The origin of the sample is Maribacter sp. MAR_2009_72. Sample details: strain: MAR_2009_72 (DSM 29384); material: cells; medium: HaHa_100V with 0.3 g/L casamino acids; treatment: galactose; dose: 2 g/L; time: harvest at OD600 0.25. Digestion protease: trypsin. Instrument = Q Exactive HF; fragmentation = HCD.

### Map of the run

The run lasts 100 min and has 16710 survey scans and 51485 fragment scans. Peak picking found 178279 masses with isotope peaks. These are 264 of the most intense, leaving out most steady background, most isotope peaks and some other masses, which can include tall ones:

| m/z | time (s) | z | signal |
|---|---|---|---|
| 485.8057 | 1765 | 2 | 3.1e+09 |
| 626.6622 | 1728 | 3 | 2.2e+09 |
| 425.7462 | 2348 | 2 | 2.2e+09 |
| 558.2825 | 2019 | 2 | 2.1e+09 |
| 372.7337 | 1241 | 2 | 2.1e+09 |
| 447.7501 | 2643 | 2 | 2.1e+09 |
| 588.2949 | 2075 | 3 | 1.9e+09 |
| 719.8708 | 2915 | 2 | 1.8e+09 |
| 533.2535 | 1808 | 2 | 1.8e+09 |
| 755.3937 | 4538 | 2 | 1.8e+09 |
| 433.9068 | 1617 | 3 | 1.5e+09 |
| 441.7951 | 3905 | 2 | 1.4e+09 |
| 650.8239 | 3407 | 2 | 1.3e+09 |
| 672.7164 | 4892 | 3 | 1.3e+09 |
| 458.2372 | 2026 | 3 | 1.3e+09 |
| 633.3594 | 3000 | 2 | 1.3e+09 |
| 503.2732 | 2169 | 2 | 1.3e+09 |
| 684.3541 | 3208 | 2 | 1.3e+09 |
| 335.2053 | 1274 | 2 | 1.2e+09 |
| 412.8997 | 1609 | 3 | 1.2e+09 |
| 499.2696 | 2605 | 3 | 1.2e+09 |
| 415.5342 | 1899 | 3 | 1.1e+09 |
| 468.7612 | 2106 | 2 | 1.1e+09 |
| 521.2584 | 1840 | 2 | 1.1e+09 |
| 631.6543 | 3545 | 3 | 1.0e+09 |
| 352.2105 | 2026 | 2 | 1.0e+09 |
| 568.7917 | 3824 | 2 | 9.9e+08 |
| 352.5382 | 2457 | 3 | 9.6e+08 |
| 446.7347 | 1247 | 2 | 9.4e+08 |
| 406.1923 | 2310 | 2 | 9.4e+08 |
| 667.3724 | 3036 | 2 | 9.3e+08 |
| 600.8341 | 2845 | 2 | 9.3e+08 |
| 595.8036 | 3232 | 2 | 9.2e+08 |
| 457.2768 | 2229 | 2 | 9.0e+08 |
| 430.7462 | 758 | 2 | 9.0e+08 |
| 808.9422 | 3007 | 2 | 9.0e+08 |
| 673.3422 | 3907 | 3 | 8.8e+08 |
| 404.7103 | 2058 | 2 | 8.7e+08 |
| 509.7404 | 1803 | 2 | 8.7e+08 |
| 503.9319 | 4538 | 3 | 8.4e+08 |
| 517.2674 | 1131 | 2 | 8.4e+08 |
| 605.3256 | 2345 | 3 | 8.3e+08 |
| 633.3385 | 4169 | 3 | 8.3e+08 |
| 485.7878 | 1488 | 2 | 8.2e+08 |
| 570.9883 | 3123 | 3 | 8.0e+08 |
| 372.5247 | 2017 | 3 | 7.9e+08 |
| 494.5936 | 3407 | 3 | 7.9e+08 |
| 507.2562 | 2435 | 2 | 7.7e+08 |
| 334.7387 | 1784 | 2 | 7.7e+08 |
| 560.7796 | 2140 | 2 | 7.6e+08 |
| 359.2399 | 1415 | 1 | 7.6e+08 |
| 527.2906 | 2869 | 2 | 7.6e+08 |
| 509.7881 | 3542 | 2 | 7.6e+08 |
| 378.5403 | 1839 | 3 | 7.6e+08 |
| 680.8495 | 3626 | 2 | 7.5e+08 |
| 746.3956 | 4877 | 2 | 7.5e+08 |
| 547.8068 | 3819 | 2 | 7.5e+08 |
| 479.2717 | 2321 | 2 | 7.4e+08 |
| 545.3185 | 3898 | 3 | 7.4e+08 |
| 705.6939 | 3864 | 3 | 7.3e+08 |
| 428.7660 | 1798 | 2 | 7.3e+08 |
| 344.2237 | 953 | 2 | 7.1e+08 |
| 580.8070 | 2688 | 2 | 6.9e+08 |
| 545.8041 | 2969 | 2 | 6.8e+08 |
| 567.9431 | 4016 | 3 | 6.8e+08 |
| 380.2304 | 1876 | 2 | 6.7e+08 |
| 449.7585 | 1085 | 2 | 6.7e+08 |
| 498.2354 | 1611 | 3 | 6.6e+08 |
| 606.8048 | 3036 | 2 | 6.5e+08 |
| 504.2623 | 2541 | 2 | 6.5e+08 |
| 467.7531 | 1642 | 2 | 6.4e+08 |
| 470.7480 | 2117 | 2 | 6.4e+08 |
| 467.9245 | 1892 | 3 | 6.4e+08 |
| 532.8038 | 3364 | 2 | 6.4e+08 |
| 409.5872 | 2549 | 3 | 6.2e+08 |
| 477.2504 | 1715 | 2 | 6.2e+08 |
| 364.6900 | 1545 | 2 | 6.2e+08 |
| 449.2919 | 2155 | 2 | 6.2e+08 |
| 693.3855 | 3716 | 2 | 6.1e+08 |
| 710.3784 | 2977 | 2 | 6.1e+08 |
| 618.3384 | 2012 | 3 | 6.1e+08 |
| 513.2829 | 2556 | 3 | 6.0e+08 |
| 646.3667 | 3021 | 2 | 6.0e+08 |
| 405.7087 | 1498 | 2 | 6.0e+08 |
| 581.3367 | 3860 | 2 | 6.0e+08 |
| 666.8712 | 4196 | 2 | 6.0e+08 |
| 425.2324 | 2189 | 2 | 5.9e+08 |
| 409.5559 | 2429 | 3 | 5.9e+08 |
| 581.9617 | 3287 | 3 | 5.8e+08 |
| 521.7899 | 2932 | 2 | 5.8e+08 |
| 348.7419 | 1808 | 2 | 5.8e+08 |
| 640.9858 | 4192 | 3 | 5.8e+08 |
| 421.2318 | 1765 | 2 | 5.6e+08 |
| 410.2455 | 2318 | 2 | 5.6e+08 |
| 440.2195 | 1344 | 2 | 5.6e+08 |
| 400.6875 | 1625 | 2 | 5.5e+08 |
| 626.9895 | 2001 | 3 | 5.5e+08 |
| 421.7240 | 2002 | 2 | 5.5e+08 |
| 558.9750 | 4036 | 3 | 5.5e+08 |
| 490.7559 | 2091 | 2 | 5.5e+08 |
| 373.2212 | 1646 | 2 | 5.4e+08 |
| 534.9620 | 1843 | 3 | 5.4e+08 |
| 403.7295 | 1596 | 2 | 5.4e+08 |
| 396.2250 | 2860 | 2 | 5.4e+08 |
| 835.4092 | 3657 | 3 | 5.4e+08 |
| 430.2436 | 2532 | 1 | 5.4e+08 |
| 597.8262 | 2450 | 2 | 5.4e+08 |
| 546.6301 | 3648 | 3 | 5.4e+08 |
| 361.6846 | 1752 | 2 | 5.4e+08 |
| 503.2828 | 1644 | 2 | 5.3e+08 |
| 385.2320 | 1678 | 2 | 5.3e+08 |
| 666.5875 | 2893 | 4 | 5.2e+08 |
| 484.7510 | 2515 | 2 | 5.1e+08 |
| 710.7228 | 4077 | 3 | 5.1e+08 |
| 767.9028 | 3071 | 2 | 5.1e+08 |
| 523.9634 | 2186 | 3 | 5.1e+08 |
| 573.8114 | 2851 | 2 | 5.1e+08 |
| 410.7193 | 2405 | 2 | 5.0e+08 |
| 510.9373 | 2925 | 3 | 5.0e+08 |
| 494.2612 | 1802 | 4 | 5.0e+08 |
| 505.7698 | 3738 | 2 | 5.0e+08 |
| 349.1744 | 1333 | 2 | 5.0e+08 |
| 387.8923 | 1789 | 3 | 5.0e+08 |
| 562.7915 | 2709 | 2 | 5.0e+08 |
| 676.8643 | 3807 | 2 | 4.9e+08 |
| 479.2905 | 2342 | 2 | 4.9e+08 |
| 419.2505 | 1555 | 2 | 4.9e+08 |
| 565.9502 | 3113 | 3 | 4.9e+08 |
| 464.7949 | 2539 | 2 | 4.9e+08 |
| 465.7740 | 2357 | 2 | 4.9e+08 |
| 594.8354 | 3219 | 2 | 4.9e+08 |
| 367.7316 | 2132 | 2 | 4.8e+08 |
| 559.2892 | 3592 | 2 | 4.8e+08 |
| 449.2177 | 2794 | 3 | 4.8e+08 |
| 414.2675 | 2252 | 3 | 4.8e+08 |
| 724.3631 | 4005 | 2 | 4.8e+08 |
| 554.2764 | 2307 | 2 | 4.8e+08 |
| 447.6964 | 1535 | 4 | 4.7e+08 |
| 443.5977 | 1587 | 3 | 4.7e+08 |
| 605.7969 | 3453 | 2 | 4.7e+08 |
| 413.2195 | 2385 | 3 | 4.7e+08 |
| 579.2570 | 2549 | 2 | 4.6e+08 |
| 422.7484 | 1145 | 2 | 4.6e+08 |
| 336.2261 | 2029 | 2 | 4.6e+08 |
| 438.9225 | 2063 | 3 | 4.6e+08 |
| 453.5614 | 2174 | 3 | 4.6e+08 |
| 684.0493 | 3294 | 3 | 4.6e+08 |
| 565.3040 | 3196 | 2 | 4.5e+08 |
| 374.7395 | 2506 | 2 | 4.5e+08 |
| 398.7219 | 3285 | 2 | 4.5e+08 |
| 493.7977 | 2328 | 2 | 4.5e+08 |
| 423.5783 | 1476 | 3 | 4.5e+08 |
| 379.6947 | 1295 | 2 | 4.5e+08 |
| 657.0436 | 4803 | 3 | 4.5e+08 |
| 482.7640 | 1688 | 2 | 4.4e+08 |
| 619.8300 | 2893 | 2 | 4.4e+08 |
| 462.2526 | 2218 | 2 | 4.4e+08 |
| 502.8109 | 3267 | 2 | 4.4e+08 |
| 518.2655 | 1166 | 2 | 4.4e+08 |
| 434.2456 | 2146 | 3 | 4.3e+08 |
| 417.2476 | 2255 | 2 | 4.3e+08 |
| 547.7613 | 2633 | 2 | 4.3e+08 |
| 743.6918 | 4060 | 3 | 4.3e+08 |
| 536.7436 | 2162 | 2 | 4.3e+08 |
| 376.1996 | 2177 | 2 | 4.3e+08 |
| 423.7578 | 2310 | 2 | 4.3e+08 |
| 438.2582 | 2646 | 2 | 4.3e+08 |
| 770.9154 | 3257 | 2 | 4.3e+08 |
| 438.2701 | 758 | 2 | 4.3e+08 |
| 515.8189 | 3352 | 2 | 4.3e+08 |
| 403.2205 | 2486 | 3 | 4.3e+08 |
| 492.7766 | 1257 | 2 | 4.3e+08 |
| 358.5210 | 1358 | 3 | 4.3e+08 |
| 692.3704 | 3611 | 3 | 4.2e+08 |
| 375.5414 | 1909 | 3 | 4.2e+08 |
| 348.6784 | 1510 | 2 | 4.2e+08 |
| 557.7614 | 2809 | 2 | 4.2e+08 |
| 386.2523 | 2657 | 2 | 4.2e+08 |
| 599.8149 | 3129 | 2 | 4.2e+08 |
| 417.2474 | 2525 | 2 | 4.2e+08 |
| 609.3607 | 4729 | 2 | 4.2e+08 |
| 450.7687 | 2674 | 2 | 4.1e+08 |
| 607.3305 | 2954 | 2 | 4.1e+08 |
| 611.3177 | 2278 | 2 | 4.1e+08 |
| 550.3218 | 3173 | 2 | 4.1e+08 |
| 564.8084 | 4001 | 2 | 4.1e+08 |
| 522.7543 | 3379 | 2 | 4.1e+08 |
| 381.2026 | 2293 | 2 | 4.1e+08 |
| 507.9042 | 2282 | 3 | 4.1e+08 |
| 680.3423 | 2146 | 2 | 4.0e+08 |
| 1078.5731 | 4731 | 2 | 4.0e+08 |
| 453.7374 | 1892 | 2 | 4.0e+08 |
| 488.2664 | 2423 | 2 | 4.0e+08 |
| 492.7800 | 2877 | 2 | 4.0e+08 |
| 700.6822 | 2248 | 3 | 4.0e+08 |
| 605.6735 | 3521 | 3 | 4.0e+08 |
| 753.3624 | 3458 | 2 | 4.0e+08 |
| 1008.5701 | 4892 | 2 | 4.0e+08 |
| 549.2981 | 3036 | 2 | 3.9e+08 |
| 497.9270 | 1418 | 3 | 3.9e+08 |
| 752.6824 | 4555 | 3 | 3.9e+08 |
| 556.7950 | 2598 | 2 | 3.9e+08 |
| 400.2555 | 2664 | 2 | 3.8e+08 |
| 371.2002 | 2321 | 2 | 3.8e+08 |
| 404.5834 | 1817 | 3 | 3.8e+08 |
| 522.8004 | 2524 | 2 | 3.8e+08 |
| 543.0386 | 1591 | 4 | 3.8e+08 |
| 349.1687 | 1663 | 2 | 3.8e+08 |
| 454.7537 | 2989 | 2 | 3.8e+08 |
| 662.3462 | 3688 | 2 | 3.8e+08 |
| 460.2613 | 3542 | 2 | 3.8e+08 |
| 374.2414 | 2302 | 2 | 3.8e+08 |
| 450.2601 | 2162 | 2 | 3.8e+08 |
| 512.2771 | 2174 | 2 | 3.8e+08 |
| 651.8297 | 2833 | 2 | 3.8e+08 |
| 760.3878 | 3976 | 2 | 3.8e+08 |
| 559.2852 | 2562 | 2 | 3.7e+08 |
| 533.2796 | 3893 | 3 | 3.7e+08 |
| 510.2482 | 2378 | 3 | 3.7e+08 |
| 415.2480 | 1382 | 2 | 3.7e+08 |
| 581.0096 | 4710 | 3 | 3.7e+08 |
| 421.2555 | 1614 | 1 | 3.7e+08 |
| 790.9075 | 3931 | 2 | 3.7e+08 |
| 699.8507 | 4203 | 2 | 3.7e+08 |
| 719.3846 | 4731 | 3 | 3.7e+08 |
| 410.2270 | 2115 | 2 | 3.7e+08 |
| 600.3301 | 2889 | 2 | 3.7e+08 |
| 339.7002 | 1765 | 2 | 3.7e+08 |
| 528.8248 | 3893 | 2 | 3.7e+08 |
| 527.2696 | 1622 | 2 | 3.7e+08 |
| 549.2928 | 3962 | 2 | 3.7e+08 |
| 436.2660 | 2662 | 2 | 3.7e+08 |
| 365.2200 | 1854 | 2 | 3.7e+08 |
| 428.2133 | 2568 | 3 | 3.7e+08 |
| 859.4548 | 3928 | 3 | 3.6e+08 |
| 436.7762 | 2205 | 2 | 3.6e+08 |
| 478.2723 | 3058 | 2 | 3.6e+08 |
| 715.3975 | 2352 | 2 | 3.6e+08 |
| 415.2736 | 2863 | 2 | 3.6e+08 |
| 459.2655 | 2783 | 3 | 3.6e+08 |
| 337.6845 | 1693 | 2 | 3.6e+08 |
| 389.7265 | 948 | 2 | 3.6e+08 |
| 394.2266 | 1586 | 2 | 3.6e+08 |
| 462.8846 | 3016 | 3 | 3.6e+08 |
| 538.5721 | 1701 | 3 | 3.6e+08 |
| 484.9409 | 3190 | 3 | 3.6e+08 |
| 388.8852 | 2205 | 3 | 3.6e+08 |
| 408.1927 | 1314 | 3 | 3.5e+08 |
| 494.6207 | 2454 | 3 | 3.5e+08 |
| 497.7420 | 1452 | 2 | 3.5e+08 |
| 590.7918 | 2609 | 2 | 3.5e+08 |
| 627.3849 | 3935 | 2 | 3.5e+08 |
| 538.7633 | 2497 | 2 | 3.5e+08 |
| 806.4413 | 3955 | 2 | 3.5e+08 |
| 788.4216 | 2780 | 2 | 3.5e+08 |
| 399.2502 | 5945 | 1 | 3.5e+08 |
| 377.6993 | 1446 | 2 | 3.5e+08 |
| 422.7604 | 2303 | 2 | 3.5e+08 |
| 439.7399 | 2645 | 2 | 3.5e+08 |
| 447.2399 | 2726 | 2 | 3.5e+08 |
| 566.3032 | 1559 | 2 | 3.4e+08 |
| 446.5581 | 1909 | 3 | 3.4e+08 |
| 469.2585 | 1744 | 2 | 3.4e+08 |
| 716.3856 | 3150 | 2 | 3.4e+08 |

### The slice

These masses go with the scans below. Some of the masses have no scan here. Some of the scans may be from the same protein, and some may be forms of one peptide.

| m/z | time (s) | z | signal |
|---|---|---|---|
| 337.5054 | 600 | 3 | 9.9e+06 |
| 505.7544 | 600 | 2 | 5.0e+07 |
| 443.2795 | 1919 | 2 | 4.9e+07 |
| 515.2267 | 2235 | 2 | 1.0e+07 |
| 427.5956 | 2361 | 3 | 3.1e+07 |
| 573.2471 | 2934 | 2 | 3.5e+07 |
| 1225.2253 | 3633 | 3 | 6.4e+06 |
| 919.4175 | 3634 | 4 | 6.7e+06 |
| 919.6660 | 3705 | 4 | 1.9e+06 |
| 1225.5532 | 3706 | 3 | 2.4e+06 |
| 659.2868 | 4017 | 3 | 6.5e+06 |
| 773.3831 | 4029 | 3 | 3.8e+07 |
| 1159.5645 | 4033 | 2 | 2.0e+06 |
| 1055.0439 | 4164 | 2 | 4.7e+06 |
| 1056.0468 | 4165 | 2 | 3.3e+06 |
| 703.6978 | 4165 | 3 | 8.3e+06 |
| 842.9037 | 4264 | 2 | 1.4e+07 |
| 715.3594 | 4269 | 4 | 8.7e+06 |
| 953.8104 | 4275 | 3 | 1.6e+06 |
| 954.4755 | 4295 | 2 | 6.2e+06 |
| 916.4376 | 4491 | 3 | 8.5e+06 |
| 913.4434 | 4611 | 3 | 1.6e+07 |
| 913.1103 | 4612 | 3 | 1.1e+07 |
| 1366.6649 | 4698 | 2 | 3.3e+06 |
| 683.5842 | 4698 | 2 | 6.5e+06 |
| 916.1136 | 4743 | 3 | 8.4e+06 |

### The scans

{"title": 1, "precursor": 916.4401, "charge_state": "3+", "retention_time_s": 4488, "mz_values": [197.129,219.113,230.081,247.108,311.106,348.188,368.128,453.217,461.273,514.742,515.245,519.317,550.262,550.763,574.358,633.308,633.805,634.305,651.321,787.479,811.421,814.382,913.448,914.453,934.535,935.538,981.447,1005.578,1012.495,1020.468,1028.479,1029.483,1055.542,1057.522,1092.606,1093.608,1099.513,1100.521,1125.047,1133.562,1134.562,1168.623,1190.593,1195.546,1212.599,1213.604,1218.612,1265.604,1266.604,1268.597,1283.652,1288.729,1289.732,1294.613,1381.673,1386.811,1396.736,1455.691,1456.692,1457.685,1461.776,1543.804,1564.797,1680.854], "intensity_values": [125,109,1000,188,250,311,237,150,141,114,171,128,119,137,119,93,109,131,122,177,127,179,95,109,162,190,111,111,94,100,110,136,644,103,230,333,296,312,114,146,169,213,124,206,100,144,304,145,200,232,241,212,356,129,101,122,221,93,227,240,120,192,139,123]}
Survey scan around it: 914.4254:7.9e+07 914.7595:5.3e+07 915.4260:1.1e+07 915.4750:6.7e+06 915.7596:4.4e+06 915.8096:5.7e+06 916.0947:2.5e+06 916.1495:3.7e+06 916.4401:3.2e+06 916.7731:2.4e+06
Fragment assignments:
247.108  b2-64
311.106  b2
368.128  b3
519.317  y5
811.421  y7
1055.542  y9
1125.047  y19-17^2+
1133.562  y19^2+
1168.623  y10
1218.612  y21^2+
1283.652  y11
1396.736  y12
1543.804  y13
1680.854  y14
Proposed sequence: YM[Oxidation]GLQDENVHFLDLPFYETGTIK selected as M+1 0.95
From: Glucosamine-6-phosphate deaminase (SAMN05192540_2504, A0A1H4Q855, Maribacter dokdonensis)

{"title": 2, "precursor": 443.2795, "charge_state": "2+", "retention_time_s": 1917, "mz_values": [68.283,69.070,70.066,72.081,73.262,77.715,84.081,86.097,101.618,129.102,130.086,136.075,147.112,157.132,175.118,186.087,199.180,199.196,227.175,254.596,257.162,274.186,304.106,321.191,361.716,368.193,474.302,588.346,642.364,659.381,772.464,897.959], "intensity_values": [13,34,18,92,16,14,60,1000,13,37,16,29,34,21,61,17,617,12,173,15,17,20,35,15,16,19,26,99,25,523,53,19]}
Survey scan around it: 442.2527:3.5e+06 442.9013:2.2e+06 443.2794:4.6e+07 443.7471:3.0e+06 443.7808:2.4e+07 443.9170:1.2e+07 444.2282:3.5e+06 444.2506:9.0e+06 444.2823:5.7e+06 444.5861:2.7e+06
Fragment assignments:
72.081  immonium V
86.097  immonium L/I
175.118  y1
186.087  int(AN)
199.180  a2
227.175  b2
257.162  y2-17
274.186  y2
321.191  y6-18^2+
474.302  y4
588.346  y5
659.381  y6
772.464  y7
Proposed sequence: IIANSLVR 0.98

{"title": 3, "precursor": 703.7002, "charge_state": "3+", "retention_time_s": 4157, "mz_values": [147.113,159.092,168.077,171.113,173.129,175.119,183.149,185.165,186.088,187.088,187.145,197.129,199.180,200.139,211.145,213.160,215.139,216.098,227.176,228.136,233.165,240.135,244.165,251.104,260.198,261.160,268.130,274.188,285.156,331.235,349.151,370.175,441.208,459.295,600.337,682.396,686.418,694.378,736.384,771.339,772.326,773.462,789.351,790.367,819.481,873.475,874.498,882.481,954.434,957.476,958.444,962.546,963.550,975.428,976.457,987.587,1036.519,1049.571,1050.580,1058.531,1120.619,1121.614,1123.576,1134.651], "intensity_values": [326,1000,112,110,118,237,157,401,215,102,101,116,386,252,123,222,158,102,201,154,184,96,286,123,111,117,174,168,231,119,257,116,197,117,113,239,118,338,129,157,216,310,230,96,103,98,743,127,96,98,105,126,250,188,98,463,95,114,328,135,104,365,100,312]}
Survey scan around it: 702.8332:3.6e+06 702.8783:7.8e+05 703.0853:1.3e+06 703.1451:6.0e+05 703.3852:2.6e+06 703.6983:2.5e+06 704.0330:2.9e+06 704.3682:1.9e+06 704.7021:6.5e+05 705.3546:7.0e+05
Fragment assignments:
147.113  y1
159.092  immonium W
168.077  b2-18
186.088  b2
260.198  y2
331.235  y3
349.151  b3
370.175  int(PGTN)
441.208  int(PGTNA)
459.295  y4
686.418  y6
771.339  b8-18
772.326  b8-17
773.462  y7
789.351  b8
874.498  y8
975.428  b9
987.587  y9
1134.651  y10
Proposed sequence: QGYPGTNAWFITSNLQALK 0.99

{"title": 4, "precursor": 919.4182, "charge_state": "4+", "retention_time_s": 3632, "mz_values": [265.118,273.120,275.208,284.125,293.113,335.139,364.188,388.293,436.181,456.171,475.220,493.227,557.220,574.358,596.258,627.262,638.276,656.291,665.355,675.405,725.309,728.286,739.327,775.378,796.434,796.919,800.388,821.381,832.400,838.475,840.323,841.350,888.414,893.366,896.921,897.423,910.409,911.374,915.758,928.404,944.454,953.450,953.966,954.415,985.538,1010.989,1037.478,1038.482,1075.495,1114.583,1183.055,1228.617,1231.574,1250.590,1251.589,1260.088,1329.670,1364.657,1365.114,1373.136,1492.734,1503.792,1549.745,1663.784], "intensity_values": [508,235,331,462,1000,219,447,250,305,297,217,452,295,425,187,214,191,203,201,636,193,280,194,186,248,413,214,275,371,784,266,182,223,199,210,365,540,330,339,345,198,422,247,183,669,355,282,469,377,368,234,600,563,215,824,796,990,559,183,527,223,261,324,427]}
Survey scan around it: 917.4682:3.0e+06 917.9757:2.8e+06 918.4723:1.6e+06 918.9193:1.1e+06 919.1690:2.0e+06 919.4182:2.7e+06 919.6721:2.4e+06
Fragment assignments:
265.118  int(YT)
273.120  int(TGN)
275.208  y2
284.125  int(PEG)
293.113  int(YE)
364.188  b3
388.293  y3
436.181  int(YTGN)
475.220  b4-18
493.227  b4
557.220  int(PSQED)
574.358  y5
638.276  b5-18
656.291  b5
675.405  y6
739.327  b6-18
775.378  y13^2+
821.381  y21^3+
832.400  y14^2+
838.475  y7
888.414  y15-17^2+
896.921  y15^2+
897.423  y15^2+ M+1
910.409  b8-18
911.374  b8-17
915.758  y24^3+
928.404  b8
944.454  y16-18^2+
953.450  y16^2+
985.538  y8
1010.989  y17^2+
1075.495  y18^2+
1114.583  y9
1183.055  y20^2+
1228.617  y10
1231.574  y21^2+
1251.589  y22-17^2+
1260.088  y22^2+
1329.670  y11
1373.136  y24^2+
1492.734  y12
1549.745  y13
1663.784  y14
Proposed sequence: SIYEYTGNPEGPSQEDLENGYTNEFYTGEIKK selected as M+2 0.98

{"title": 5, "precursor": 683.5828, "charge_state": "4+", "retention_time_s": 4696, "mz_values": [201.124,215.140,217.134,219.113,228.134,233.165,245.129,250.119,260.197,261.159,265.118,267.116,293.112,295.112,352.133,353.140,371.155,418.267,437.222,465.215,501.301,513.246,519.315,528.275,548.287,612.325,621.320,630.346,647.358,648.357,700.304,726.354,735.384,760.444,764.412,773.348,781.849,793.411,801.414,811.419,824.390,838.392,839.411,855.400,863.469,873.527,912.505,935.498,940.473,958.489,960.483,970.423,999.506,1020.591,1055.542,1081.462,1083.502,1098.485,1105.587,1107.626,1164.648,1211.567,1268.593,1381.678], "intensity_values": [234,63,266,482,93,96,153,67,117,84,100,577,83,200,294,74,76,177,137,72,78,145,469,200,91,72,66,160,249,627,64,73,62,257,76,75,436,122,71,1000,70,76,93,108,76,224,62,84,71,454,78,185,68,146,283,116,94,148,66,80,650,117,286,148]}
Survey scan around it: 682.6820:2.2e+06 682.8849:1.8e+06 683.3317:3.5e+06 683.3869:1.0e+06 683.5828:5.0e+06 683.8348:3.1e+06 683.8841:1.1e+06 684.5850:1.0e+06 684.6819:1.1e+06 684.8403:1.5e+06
Fragment assignments:
201.124  y4-17^2+
215.140  int(TI)
217.134  int(PF-28)
233.165  int(FL-28)
245.129  int(PF)
260.197  y2
261.159  int(FL)
265.118  int(YE-28)
267.116  a2
293.112  int(YE)
295.112  b2
352.133  b3
418.267  y4
437.222  a4
465.215  b4
501.301  y5-18
513.246  int(HFLD)
519.315  y5
528.275  y9^2+
630.346  y6-18
648.357  y6
781.849  b13^2+
793.411  y7-18
811.419  y7
838.392  b14^2+
940.473  y8-18
958.489  y8
1055.542  y9
Proposed sequence: YMGLQDENVHFLDLPFYETGTIK selected as M+1 0.98
From: Glucosamine-6-phosphate deaminase (SAMN05192540_2504, A0A1H4Q855, Maribacter dokdonensis)

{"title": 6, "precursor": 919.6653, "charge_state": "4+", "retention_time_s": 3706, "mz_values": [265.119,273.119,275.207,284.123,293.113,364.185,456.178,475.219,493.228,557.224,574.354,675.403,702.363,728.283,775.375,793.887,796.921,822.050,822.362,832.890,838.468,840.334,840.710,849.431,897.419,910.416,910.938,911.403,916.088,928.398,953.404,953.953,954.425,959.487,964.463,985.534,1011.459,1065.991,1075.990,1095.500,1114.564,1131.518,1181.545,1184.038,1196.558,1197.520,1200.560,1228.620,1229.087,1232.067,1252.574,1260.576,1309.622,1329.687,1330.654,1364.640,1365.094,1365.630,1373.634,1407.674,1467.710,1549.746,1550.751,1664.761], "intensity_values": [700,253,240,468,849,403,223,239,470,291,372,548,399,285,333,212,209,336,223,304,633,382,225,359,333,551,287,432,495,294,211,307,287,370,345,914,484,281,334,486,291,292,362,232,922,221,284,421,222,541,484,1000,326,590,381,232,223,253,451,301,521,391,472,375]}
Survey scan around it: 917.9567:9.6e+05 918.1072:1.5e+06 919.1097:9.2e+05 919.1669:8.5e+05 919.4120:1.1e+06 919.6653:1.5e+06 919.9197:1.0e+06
Fragment assignments:
265.119  int(YT)
273.119  int(TGN)
275.207  y2
284.123  int(PEG)
293.113  int(YE)
364.185  b3
456.178  int(YEY)
475.219  b4-18
493.228  b4
557.224  int(YEYT)
574.354  y5
675.403  y6
775.375  y13^2+
832.890  y14^2+
838.468  y7
840.710  y22^3+
897.419  y15^2+
916.088  y24^3+
928.398  b8
953.953  y16^2+
985.534  y8
1011.459  y17^2+
1075.990  y18^2+
1114.564  y9
1131.518  y19-17^2+
1228.620  y10
1232.067  y21^2+
1260.576  y22^2+
1329.687  y11
1364.640  y24-18^2+
1365.094  y24-17^2+
1373.634  y24^2+
1549.746  y13
1550.751  y13 M+1
1664.761  y14
Proposed sequence: SIYEYTGNPEGPSQEDLEN[Deamidated]GYTNEFYTGEIKK selected as M+2 0.90

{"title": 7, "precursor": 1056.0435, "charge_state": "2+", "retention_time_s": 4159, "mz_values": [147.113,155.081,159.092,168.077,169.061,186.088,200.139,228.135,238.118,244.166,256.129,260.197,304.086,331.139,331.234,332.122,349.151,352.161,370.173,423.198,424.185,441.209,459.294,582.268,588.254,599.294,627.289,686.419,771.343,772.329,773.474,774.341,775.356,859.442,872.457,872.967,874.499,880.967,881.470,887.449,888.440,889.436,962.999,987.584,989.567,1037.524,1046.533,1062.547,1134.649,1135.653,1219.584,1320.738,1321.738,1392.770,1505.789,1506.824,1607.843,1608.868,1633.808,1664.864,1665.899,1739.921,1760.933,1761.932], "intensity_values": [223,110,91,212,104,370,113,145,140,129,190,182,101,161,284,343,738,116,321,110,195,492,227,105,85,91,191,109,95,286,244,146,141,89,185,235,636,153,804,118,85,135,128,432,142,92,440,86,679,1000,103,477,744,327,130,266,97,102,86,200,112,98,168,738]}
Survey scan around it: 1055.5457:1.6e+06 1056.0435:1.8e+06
Fragment assignments:
147.113  y1
155.081  int(PG)
159.092  immonium W
168.077  b2-18
169.061  b2-17
186.088  b2
200.139  int(NL-28)
228.135  int(NL)
238.118  int(PGT-18)
256.129  int(PGT)
260.197  y2
331.139  b3-18
331.234  y3
332.122  b3-17
349.151  b3
370.173  int(PGTN)
441.209  int(PGTNA)
459.294  y4
627.289  int(PGTNAW)
686.419  y6
771.343  b8-18
772.329  b8-17
872.457  y16-17^2+
874.499  y8
880.967  y16^2+
881.470  y16^2+ M+1
987.584  y9
1046.533  parent-17^2+
1134.649  y10
1135.653  y10 M+1
1320.738  y11
1321.738  y11 M+1
1760.933  y16
1761.932  y16 M+1
Proposed sequence: QGYPGTNAWFITSNLQALK selected as M+2 0.55 or QGYPGTN[Deamidated]AWFITSNLQALK selected as M+1 0.45

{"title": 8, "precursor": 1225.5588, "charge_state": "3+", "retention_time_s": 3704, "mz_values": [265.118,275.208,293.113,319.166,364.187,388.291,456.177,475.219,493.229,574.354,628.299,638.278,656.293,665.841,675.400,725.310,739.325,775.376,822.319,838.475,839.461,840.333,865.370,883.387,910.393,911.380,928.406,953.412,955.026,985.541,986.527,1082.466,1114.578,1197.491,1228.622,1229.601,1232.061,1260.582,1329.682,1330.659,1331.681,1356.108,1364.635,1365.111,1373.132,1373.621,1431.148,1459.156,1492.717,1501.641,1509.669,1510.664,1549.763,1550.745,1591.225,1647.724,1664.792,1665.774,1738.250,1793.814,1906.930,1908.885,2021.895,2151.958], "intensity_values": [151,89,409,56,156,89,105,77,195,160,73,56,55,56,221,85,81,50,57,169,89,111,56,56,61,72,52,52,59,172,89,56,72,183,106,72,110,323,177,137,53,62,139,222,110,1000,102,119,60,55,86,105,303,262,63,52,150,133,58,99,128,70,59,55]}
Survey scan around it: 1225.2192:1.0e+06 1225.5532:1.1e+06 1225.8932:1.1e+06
Fragment assignments:
265.118  int(YT)
275.208  y2
293.113  int(YE)
364.187  b3
388.291  y3
456.177  int(YEY)
475.219  b4-18
493.229  b4
574.354  y5
628.299  a5
638.278  b5-18
656.293  b5
675.400  y6
739.325  b6-18
775.376  y13^2+
838.475  y7
910.393  b8-18
911.380  b8-17
928.406  b8
985.541  y8
1114.578  y9
1228.622  y10
1232.061  y21^2+
1260.582  y22^2+
1329.682  y11
1364.635  y24-18^2+
1365.111  y24-17^2+
1373.621  y24^2+
1459.156  y26^2+
1492.717  y12
1509.669  y27^2+
1549.763  y13
1591.225  y28^2+
1647.724  y14-17
1664.792  y14
1793.814  y15
1906.930  y16
2021.895  y17
Proposed sequence: SIYEYTGNPEGPSQEDLEN[Deamidated]GYTNEFYTGEIKK selected as M+1 0.85

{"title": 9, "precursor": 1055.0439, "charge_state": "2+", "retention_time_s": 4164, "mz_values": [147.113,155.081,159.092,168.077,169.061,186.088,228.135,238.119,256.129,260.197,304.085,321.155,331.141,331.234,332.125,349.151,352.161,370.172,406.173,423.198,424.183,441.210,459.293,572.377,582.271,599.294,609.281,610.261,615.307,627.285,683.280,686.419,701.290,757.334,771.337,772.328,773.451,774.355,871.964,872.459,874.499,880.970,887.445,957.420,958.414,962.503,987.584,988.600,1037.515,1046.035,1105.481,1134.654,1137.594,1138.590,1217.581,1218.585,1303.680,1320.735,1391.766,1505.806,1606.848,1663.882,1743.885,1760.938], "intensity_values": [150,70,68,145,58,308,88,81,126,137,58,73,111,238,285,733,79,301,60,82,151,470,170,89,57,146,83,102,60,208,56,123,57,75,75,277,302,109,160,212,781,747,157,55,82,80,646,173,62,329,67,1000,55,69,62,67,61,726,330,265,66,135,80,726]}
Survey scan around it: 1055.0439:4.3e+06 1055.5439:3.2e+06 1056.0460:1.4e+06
The same neutral mass as scan 3, at another charge and at about the same time. Recurring here: that scan's y2, y3, y4, y6, y7, y8, y9 and y10.
Fragment assignments:
147.113  y1
155.081  int(PG)
159.092  immonium W
168.077  b2-18
169.061  b2-17
186.088  b2
228.135  int(NL)
238.119  int(PGT-18)
256.129  int(PGT)
260.197  y2
321.155  a3
331.141  b3-18
331.234  y3
332.125  b3-17
349.151  b3
370.172  int(PGTN)
441.210  int(PGTNA)
459.293  y4
572.377  y5
627.285  int(PGTNAW)
686.419  y6
701.290  b7-17
771.337  b8-18
772.328  b8-17
773.451  y7
871.964  y16-18^2+
872.459  y16-17^2+
874.499  y8
880.970  y16^2+
957.420  b9-18
958.414  b9-17
962.503  y17^2+
987.584  y9
1046.035  parent-18^2+
1105.481  b10-17
1134.654  y10
1217.581  b11-18
1218.585  b11-18 M+1
1320.735  y11
1391.766  y12
1505.806  y13
1606.848  y14
1663.882  y15
1760.938  y16
Proposed sequence: QGYPGTNAWFITSNLQALK 0.99

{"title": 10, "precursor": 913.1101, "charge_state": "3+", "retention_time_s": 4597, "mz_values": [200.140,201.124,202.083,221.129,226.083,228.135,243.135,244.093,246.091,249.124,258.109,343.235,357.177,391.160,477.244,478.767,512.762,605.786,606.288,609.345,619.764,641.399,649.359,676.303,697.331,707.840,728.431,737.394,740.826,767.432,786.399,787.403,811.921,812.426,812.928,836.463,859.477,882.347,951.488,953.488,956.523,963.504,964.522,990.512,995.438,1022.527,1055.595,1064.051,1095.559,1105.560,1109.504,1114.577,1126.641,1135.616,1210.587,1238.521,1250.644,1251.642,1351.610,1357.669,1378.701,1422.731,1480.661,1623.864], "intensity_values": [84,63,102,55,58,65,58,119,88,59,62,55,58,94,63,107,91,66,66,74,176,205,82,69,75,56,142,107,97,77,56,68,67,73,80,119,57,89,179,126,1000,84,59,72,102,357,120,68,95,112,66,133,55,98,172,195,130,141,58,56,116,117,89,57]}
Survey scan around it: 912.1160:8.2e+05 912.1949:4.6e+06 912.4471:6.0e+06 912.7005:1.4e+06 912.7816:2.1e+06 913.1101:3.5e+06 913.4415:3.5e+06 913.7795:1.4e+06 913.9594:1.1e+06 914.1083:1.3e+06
Fragment assignments:
357.177  int(INE)
478.767  y9^2+
619.764  b10^2+
641.399  y6
676.303  b11^2+
728.431  y7
740.826  b12^2+
859.477  y8
882.347  b7
956.523  y9
995.438  b8
1055.595  y10
1126.641  y11
1238.521  b10
1351.610  b11
1480.661  b12
Proposed sequence: GAWHEWDINEIEMAVPMSPGQVLK 0.90
From: Glucosamine-6-phosphate deaminase (SAMN05192540_2504, A0A1H4Q855, Maribacter dokdonensis)

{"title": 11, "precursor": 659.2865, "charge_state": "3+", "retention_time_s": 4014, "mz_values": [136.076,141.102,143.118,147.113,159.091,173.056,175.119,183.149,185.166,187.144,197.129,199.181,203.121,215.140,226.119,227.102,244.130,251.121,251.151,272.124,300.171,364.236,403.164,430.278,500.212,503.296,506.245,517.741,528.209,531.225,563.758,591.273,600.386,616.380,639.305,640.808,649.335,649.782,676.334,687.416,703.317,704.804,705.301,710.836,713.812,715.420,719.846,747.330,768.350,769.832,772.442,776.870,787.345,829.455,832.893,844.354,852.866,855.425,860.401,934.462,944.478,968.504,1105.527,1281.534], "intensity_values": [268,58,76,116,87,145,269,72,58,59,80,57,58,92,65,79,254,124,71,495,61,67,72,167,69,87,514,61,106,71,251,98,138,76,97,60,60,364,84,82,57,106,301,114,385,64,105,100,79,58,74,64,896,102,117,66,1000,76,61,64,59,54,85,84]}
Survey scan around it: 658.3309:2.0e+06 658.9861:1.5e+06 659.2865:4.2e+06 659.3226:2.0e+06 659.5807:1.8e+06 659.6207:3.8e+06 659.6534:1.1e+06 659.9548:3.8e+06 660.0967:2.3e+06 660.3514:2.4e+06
Fragment assignments:
159.091  immonium W
173.056  b2
175.119  y1
244.130  a3
272.124  b3
403.164  b4
506.245  y7^2+
563.758  y8^2+
639.305  y4
649.782  y10^2+
704.804  y11-18^2+
705.301  y11-17^2+
713.812  y11^2+
768.350  y5
787.345  y12^2+
844.354  y13-17^2+
852.866  y13^2+
1281.534  y10-17
Proposed sequence: DGVMFQGDDSREFWMR 0.99
From: Glucosamine-6-phosphate deaminase (SAMN05192540_2504, A0A1H4Q855, Maribacter dokdonensis)

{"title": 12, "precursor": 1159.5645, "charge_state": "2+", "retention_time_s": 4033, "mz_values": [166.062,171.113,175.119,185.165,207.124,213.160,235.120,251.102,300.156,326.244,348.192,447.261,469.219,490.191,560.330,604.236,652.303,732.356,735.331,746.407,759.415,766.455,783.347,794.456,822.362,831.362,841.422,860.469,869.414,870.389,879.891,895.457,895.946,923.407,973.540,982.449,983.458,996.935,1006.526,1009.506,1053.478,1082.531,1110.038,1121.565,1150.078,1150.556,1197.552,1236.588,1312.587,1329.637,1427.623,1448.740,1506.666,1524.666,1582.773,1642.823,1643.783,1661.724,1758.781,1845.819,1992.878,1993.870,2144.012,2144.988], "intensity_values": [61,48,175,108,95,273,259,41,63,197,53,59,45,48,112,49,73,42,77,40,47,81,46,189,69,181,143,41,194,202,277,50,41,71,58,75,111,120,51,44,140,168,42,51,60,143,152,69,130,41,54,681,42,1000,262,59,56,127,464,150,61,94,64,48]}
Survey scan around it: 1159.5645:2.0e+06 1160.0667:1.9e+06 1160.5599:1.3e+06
Fragment assignments:
175.119  y1
185.165  a2
207.124  int(PH-28)
213.160  b2
235.120  int(PH)
326.244  b3
348.192  int(IFS)
469.219  int(FSPH)
652.303  y6
783.347  y7
794.456  b7
822.362  y15-18^2+
831.362  y15^2+
870.389  y8
879.891  y16^2+
923.407  y17^2+
983.458  y9
996.935  y18^2+
1006.526  b9
1053.478  y19^2+
1082.531  y10
1110.038  y20^2+
1121.565  b10
1150.556  parent-18^2+
1197.552  y11
1236.588  b11
1312.587  y12
1427.623  y13
1448.740  b13
1506.666  y14-18
1524.666  y14
1661.724  y15
1758.781  y16
1845.819  y17
1992.878  y18
1993.870  y18 M+1
2144.012  b20
Proposed sequence: VIIFSPHPDDDVISMGGTFDR 0.99
From: Glucosamine-6-phosphate deaminase (SAMN05192540_2504, A0A1H4Q855, Maribacter dokdonensis)
Likely co-fragmented peptide: DYQTNIPGVYAIGDVNTYEGK [z=2] - b6 735.331, y9 982.449, y12 1329.637, y15 1582.773

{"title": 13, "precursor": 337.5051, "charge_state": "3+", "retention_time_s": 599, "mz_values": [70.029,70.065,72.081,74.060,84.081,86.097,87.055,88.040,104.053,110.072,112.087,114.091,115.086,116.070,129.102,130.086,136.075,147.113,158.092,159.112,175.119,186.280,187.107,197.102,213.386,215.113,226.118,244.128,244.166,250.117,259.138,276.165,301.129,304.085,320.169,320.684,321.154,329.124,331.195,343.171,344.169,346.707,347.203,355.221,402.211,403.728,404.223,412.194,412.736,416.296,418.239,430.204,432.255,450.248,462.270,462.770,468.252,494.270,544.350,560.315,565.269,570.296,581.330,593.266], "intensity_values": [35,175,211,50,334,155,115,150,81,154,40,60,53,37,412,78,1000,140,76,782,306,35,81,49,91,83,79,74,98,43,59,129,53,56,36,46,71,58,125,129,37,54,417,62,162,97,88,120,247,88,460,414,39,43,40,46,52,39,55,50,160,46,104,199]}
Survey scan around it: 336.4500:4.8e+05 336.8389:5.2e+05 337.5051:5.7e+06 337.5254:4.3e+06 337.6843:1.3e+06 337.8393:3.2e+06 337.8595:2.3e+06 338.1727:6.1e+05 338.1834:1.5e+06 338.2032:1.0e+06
Fragment assignments:
74.060  immonium T
112.087  immonium R-17
136.075  immonium Y
158.092  y1-17
175.119  y1
197.102  b2-17
226.118  int(AAT-18)
244.128  int(AAT)
259.138  y2-17
276.165  y2
343.171  b3
347.203  y3
402.211  a4
412.194  b4-18
418.239  y4
430.204  b4
565.269  a5
593.266  b5
Proposed sequence: RGESYAATR 0.98
From: Glucosamine-6-phosphate deaminase (SAMN05192540_2504, A0A1H4Q855, Maribacter dokdonensis)

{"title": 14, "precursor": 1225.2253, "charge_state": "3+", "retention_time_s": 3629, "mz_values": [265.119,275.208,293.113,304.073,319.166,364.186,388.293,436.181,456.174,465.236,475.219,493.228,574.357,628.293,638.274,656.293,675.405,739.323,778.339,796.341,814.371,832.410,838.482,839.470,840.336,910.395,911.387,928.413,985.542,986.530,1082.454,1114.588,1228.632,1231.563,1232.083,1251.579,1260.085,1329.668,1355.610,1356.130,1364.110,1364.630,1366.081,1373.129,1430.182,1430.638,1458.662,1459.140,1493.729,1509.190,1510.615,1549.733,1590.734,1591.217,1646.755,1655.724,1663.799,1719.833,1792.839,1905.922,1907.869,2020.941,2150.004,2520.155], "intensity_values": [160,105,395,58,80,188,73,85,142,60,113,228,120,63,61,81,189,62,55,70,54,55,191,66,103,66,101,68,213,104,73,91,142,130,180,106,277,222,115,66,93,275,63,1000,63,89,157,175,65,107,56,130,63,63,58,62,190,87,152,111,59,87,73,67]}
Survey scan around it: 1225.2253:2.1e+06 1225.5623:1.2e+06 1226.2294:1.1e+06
Fragment assignments:
265.119  int(YT)
275.208  y2
293.113  int(YE)
364.186  b3
388.293  y3
436.181  int(YTGN)
465.236  a4
475.219  b4-18
493.228  b4
574.357  y5
638.274  b5-18
656.293  b5
675.405  y6
739.323  b6-18
796.341  b7-18
814.371  b7
832.410  y14^2+
838.482  y7
910.395  b8-18
911.387  b8-17
928.413  b8
985.542  y8
1114.588  y9
1228.632  y10
1231.563  y21^2+
1251.579  y22-17^2+
1260.085  y22^2+
1329.668  y11
1364.110  y24-18^2+
1364.630  y24-17^2+
1373.129  y24^2+
1458.662  y26^2+
1509.190  y27^2+
1549.733  y13
1590.734  y28^2+
1646.755  y14-17
1663.799  y14
1792.839  y15
1905.922  y16
2020.941  y17
2150.004  y18
Proposed sequence: SIYEYTGNPEGPSQEDLENGYTNEFYTGEIKK selected as M+1 0.99

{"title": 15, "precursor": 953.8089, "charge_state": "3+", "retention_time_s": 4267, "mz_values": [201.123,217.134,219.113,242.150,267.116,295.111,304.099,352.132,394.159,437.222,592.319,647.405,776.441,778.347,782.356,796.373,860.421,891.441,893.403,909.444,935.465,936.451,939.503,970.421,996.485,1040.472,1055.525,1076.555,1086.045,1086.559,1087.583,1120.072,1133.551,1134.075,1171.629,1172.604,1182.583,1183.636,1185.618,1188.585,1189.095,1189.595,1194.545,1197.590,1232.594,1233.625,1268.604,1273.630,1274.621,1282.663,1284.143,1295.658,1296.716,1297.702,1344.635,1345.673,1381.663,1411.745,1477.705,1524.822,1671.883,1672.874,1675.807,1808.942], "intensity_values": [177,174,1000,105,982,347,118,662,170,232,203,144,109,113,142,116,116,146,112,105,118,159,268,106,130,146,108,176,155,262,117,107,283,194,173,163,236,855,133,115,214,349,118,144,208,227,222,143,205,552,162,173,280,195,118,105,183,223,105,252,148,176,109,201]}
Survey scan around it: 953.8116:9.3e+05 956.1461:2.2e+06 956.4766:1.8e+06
Fragment assignments:
242.150  int(LQ)
267.116  a2
295.111  b2
352.132  b3
394.159  int(YET)
592.319  y10^2+
647.405  y6
776.441  y7
939.503  y8
1133.551  y19^2+
1183.636  y10
1188.585  y20-18^2+
1189.095  y20-17^2+
1189.595  y20-17^2+ M+1
1197.590  y20^2+
1273.630  y22-18^2+
1282.663  y22^2+
1296.716  y11
1411.745  y12
1524.822  y13
1671.883  y14
1672.874  y14 M+1
1675.807  b14
1808.942  y15
Proposed sequence: YMGLQDENVHFLDLPFYETGTIKK selected as M+1 0.99
From: Glucosamine-6-phosphate deaminase (SAMN05192540_2504, A0A1H4Q855, Maribacter dokdonensis)

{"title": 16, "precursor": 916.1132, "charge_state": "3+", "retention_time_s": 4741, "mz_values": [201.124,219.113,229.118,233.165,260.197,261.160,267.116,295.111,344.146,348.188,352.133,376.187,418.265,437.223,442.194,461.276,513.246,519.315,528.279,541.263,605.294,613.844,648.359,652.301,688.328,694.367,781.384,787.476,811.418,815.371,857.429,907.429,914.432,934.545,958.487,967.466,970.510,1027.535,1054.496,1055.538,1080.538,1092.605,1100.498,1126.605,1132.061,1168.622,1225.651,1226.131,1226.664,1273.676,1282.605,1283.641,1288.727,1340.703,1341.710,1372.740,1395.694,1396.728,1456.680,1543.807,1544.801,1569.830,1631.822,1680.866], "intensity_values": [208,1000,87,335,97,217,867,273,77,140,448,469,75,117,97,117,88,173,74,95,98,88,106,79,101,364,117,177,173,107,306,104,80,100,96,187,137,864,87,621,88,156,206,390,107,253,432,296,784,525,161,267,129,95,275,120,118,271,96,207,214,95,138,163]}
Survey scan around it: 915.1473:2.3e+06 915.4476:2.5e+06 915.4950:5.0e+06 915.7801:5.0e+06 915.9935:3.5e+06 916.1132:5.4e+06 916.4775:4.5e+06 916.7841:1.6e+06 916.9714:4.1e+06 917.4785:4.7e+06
Fragment assignments:
201.124  y4-17^2+
260.197  y2
418.265  y4
519.315  y5
528.279  y9^2+
648.359  y6
811.418  y7
958.487  y8
1055.538  y9
1168.622  y10
1283.641  y11
1396.728  y12
1543.807  y13
1544.801  y13 M+1
1680.866  y14
Proposed sequence: YM[Oxidation]GLQDENVHFLDLPFYETGTIK 0.70 or YMGLQDENVH[Oxidation]FLDLPFYETGTIK 0.20
From: Glucosamine-6-phosphate deaminase (SAMN05192540_2504, A0A1H4Q855, Maribacter dokdonensis)
Likely co-fragmented peptide: TVSGDVFVGLYPFQFR [z=2] - y5 694.367, y6 857.429, y7 970.510, y8 1027.535, y9 1126.605, y10 1273.676, y11 1372.740, y14 1631.822

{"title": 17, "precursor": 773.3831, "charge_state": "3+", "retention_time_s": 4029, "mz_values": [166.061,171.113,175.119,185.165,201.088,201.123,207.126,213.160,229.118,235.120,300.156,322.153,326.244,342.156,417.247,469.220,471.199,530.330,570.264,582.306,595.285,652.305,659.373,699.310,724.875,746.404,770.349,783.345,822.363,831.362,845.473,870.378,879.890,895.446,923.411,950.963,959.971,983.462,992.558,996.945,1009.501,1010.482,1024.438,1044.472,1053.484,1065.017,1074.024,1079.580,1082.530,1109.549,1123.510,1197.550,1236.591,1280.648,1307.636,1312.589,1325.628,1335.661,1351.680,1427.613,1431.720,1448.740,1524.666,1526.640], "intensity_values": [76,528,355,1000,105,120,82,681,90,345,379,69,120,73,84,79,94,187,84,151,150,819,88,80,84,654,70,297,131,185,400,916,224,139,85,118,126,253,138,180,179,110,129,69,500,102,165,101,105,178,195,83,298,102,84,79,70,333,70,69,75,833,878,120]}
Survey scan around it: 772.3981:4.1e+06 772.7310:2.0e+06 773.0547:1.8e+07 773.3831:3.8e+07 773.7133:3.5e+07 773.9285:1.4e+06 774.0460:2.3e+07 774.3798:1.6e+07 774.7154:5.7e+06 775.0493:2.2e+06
The same neutral mass as scan 12, in a different charge state and at about the same time. Recurring here: scan 12's y12, y13, y14, y15^2+, y16^2+, y17^2+, y18^2+ and y19^2+.
Fragment assignments:
175.119  y1
185.165  a2
201.123  int(IS)
213.160  b2
235.120  int(PH)
322.153  int(SPH)
326.244  b3
469.220  int(FSPH)
595.285  y5
652.305  y6
724.875  b13^2+
783.345  y7
822.363  y15-18^2+
831.362  y15^2+
870.378  y8
879.890  y16^2+
923.411  y17^2+
983.462  y9
996.945  y18^2+
1044.472  y19-18^2+
1053.484  y19^2+
1082.530  y10
1197.550  y11
1236.591  b11
1312.589  y12
1335.661  b12
1427.613  y13
1448.740  b13
1524.666  y14
Proposed sequence: VIIFSPHPDDDVISMGGTFDR 0.90
From: Glucosamine-6-phosphate deaminase (SAMN05192540_2504, A0A1H4Q855, Maribacter dokdonensis)

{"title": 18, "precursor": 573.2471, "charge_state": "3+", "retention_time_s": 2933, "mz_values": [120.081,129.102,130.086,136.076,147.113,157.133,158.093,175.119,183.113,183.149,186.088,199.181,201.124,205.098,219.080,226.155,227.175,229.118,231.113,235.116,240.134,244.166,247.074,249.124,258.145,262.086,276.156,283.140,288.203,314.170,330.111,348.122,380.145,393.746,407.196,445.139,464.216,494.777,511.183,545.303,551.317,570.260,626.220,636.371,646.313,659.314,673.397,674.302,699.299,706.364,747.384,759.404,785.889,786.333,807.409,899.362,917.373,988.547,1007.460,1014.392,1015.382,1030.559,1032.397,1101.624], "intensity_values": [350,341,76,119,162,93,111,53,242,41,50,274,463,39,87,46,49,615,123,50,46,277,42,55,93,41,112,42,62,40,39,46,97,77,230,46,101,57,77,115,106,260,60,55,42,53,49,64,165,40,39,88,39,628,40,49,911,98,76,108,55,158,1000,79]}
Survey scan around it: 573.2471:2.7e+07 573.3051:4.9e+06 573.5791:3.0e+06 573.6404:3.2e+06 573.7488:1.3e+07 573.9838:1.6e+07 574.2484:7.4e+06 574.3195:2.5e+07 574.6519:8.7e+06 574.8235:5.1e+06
Fragment assignments:
120.081  immonium F
129.102  y1-18
130.086  y1-17
136.076  immonium Y
147.113  y1
226.155  y2-18
244.166  y2
249.124  a2
659.314  y5
786.333  y14-17^2+
1007.460  y9
Proposed sequence: EFSDMTGGSFDYHPK 0.60

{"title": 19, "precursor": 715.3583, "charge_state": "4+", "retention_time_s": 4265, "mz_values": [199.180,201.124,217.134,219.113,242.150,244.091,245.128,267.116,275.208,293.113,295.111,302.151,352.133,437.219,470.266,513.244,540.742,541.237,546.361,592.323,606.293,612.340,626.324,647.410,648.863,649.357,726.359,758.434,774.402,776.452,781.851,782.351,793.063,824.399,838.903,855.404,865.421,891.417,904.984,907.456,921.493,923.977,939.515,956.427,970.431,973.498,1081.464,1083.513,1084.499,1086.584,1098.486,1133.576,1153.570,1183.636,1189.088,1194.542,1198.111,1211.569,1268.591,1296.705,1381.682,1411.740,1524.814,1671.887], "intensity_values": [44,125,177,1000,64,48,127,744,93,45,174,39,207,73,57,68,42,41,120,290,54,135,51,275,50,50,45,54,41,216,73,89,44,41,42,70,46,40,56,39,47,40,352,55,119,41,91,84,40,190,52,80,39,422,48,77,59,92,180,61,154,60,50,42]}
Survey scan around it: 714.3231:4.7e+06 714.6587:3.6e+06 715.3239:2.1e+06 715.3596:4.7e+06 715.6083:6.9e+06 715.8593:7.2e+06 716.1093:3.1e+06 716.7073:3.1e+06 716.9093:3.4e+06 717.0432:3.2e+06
Fragment assignments:
217.134  int(PF-28)
242.150  int(LQ)
244.091  int(QD)
245.128  int(PF)
267.116  a2
275.208  y2
293.113  int(YE)
295.111  b2
302.151  int(MGL)
352.133  b3
470.266  y8^2+
513.244  int(HFLD)
546.361  y5
592.323  y10^2+
647.410  y6
648.863  y11^2+
758.434  y7-18
776.452  y7
781.851  b13^2+
782.351  b13^2+ M+1
904.984  y15^2+
939.515  y8
1086.584  y9
1133.576  y19^2+
1183.636  y10
1189.088  y20-17^2+
1411.740  y12
1671.887  y14
Proposed sequence: YMGLQDENVHFLDLPFYETGTIKK 0.99
From: Glucosamine-6-phosphate deaminase (SAMN05192540_2504, A0A1H4Q855, Maribacter dokdonensis)

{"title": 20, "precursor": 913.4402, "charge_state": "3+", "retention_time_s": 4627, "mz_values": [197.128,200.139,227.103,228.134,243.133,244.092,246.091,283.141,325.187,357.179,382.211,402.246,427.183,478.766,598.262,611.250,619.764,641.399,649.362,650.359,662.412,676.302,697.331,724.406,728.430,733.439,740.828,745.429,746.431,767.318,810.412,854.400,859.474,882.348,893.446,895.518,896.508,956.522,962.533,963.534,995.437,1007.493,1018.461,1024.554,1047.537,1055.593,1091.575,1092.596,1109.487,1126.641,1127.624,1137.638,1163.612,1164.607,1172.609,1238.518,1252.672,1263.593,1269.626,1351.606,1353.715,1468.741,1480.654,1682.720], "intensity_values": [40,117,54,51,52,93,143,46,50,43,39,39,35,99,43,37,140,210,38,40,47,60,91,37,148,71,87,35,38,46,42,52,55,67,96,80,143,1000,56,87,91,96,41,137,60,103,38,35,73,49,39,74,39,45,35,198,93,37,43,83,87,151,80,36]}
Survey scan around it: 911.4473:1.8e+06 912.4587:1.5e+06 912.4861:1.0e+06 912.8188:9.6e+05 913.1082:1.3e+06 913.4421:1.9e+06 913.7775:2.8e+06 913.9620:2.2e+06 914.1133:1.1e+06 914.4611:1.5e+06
Fragment assignments:
197.128  int(VP)
200.139  int(IN-28)
228.134  int(IN)
243.133  int(EI)
244.092  int(NE)
283.141  int(PGQ)
357.179  int(INE)
382.211  int(PGQV)
478.766  y9^2+
598.262  int(PMSPGQ)
611.250  b10-17^2+
619.764  b10^2+
641.399  y6
676.302  b11^2+
728.430  y7
740.828  b12^2+
767.318  b6
859.474  y8
882.348  b7
956.522  y9
995.437  b8
1055.593  y10
1109.487  b9
1126.641  y11
1238.518  b10
1351.606  b11
1480.654  b12
1682.720  b14
Proposed sequence: GAWHEWDINEIEMAVPMSPGQVLK selected as M+1 0.99
From: Glucosamine-6-phosphate deaminase (SAMN05192540_2504, A0A1H4Q855, Maribacter dokdonensis)

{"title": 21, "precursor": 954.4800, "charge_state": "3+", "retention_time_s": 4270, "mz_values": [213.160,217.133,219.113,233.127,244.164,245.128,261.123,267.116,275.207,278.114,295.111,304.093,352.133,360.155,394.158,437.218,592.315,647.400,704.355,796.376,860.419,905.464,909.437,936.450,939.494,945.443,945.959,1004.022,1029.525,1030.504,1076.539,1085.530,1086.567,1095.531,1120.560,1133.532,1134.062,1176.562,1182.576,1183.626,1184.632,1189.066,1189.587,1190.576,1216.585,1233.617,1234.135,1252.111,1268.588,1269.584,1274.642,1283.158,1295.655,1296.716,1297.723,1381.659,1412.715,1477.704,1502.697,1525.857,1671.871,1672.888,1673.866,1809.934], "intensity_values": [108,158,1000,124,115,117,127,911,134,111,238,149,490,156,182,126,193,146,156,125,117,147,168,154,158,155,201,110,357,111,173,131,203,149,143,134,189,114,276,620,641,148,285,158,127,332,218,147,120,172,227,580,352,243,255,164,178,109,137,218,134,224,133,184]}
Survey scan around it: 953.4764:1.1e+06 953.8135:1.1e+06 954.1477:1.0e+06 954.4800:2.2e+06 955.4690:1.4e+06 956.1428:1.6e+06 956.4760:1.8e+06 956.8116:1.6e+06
Fragment assignments:
267.116  a2
275.207  y2
295.111  b2
352.133  b3
394.158  int(YET)
592.315  y10^2+
647.400  y6
939.494  y8
1076.539  y18^2+
1086.567  y9
1134.062  y19^2+
1183.626  y10
1184.632  y10 M+1
1189.066  y20-18^2+
1189.587  y20-17^2+
1274.642  y22-17^2+
1283.158  y22^2+
1296.716  y11
1297.723  y11 M+1
1671.871  y14
1672.888  y14 M+1
Proposed sequence: YMGLQDEN[Deamidated]VHFLDLPFYETGTIKK selected as M+2 0.80 or YMGLQDENVHFLDLPFYETGTIKK selected as M+3 0.05
From: Glucosamine-6-phosphate deaminase (SAMN05192540_2504, A0A1H4Q855, Maribacter dokdonensis)

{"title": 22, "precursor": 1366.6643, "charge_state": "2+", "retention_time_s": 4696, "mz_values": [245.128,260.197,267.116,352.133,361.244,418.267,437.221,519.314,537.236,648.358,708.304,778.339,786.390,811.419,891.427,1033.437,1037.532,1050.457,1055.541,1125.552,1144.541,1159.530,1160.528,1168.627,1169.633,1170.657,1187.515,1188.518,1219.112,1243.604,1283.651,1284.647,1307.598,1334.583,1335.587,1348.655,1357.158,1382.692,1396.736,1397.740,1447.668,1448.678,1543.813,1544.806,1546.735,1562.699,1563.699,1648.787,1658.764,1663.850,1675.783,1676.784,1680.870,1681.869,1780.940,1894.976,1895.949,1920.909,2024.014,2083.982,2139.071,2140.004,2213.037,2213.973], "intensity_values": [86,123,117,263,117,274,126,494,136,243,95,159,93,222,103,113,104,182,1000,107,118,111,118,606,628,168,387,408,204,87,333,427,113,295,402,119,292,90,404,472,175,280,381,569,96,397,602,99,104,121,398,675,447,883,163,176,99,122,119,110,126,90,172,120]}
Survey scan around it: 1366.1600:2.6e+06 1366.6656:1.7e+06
Fragment assignments:
245.128  int(PF)
260.197  y2
267.116  a2
352.133  b3
361.244  y3
418.267  y4
519.314  y5
537.236  int(PFYE)
648.358  y6
708.304  b6
811.419  y7
1033.437  b9-17
1037.532  y9-18
1050.457  b9
1055.541  y9
1168.627  y10
1169.633  y10 M+1
1187.515  b10
1188.518  b10 M+1
1283.651  y11
1284.647  y11 M+1
1334.583  b11
1335.587  b11 M+1
1357.158  parent-17^2+
1396.736  y12
1397.740  y12 M+1
1447.668  b12
1448.678  b12 M+1
1543.813  y13
1544.806  y13 M+1
1562.699  b13
1563.699  b13 M+1
1658.764  b14-17
1663.850  y14-17
1675.783  b14
1676.784  b14 M+1
1680.870  y14
1681.869  y14 M+1
Proposed sequence: YMGLQDENVHFLDLPFYETGTIK selected as M+2 0.99
From: Glucosamine-6-phosphate deaminase (SAMN05192540_2504, A0A1H4Q855, Maribacter dokdonensis)

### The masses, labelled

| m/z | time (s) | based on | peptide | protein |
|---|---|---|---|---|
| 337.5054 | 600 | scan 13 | RGESYAATR | Glucosamine-6-phosphate deaminase (A0A1H4Q855) |
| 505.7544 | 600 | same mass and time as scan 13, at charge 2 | RGESYAATR | Glucosamine-6-phosphate deaminase (A0A1H4Q855) |
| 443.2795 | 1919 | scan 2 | IIANSLVR | - |
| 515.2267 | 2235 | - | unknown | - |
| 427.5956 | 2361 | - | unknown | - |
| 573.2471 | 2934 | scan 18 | EFSDMTGGSFDYHPK (uncertain) | - |
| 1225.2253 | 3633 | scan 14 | SIYEYTGNPEGPSQEDLENGYTNEFYTGEIKK selected as M+1 | - |
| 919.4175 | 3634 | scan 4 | SIYEYTGNPEGPSQEDLENGYTNEFYTGEIKK selected as M+2 | - |
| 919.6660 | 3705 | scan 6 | SIYEYTGNPEGPSQEDLEN[Deamidated]GYTNEFYTGEIKK selected as M+2 | - |
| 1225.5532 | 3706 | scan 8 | SIYEYTGNPEGPSQEDLEN[Deamidated]GYTNEFYTGEIKK selected as M+1 | - |
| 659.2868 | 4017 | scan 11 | DGVMFQGDDSREFWMR | Glucosamine-6-phosphate deaminase (A0A1H4Q855) |
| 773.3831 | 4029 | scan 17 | VIIFSPHPDDDVISMGGTFDR | Glucosamine-6-phosphate deaminase (A0A1H4Q855) |
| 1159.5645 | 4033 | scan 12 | VIIFSPHPDDDVISMGGTFDR | Glucosamine-6-phosphate deaminase (A0A1H4Q855) |
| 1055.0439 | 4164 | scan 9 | QGYPGTNAWFITSNLQALK | - |
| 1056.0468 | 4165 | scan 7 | QGYPGTNAWFITSNLQALK selected as M+2 (uncertain) | - |
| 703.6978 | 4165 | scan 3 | QGYPGTNAWFITSNLQALK | - |
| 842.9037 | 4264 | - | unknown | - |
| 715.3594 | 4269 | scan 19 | YMGLQDENVHFLDLPFYETGTIKK | Glucosamine-6-phosphate deaminase (A0A1H4Q855) |
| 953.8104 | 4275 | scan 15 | YMGLQDENVHFLDLPFYETGTIKK selected as M+1 | Glucosamine-6-phosphate deaminase (A0A1H4Q855) |
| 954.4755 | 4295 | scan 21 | YMGLQDEN[Deamidated]VHFLDLPFYETGTIKK selected as M+2 (uncertain) | Glucosamine-6-phosphate deaminase (A0A1H4Q855) |
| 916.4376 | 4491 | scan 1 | YM[Oxidation]GLQDENVHFLDLPFYETGTIK selected as M+1 | Glucosamine-6-phosphate deaminase (A0A1H4Q855) |
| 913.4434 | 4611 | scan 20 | GAWHEWDINEIEMAVPMSPGQVLK selected as M+1 | Glucosamine-6-phosphate deaminase (A0A1H4Q855) |
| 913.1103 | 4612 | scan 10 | GAWHEWDINEIEMAVPMSPGQVLK | Glucosamine-6-phosphate deaminase (A0A1H4Q855) |
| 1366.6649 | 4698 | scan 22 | YMGLQDENVHFLDLPFYETGTIK selected as M+2 | Glucosamine-6-phosphate deaminase (A0A1H4Q855) |
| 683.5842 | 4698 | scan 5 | YMGLQDENVHFLDLPFYETGTIK selected as M+1 | Glucosamine-6-phosphate deaminase (A0A1H4Q855) |
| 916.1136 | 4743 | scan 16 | YM[Oxidation]GLQDENVHFLDLPFYETGTIK (site uncertain) | Glucosamine-6-phosphate deaminase (A0A1H4Q855) |

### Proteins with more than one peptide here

- Scans 1, 5, 10, 11, 12, 13, 15, 16, 17, 19, 20, 21 and 22: 6 peptides of Glucosamine-6-phosphate deaminase (SAMN05192540_2504, A0A1H4Q855, Maribacter dokdonensis). These scans cover residues 371-391, 461-493, 559-582 and 595-610 of its 642 residues.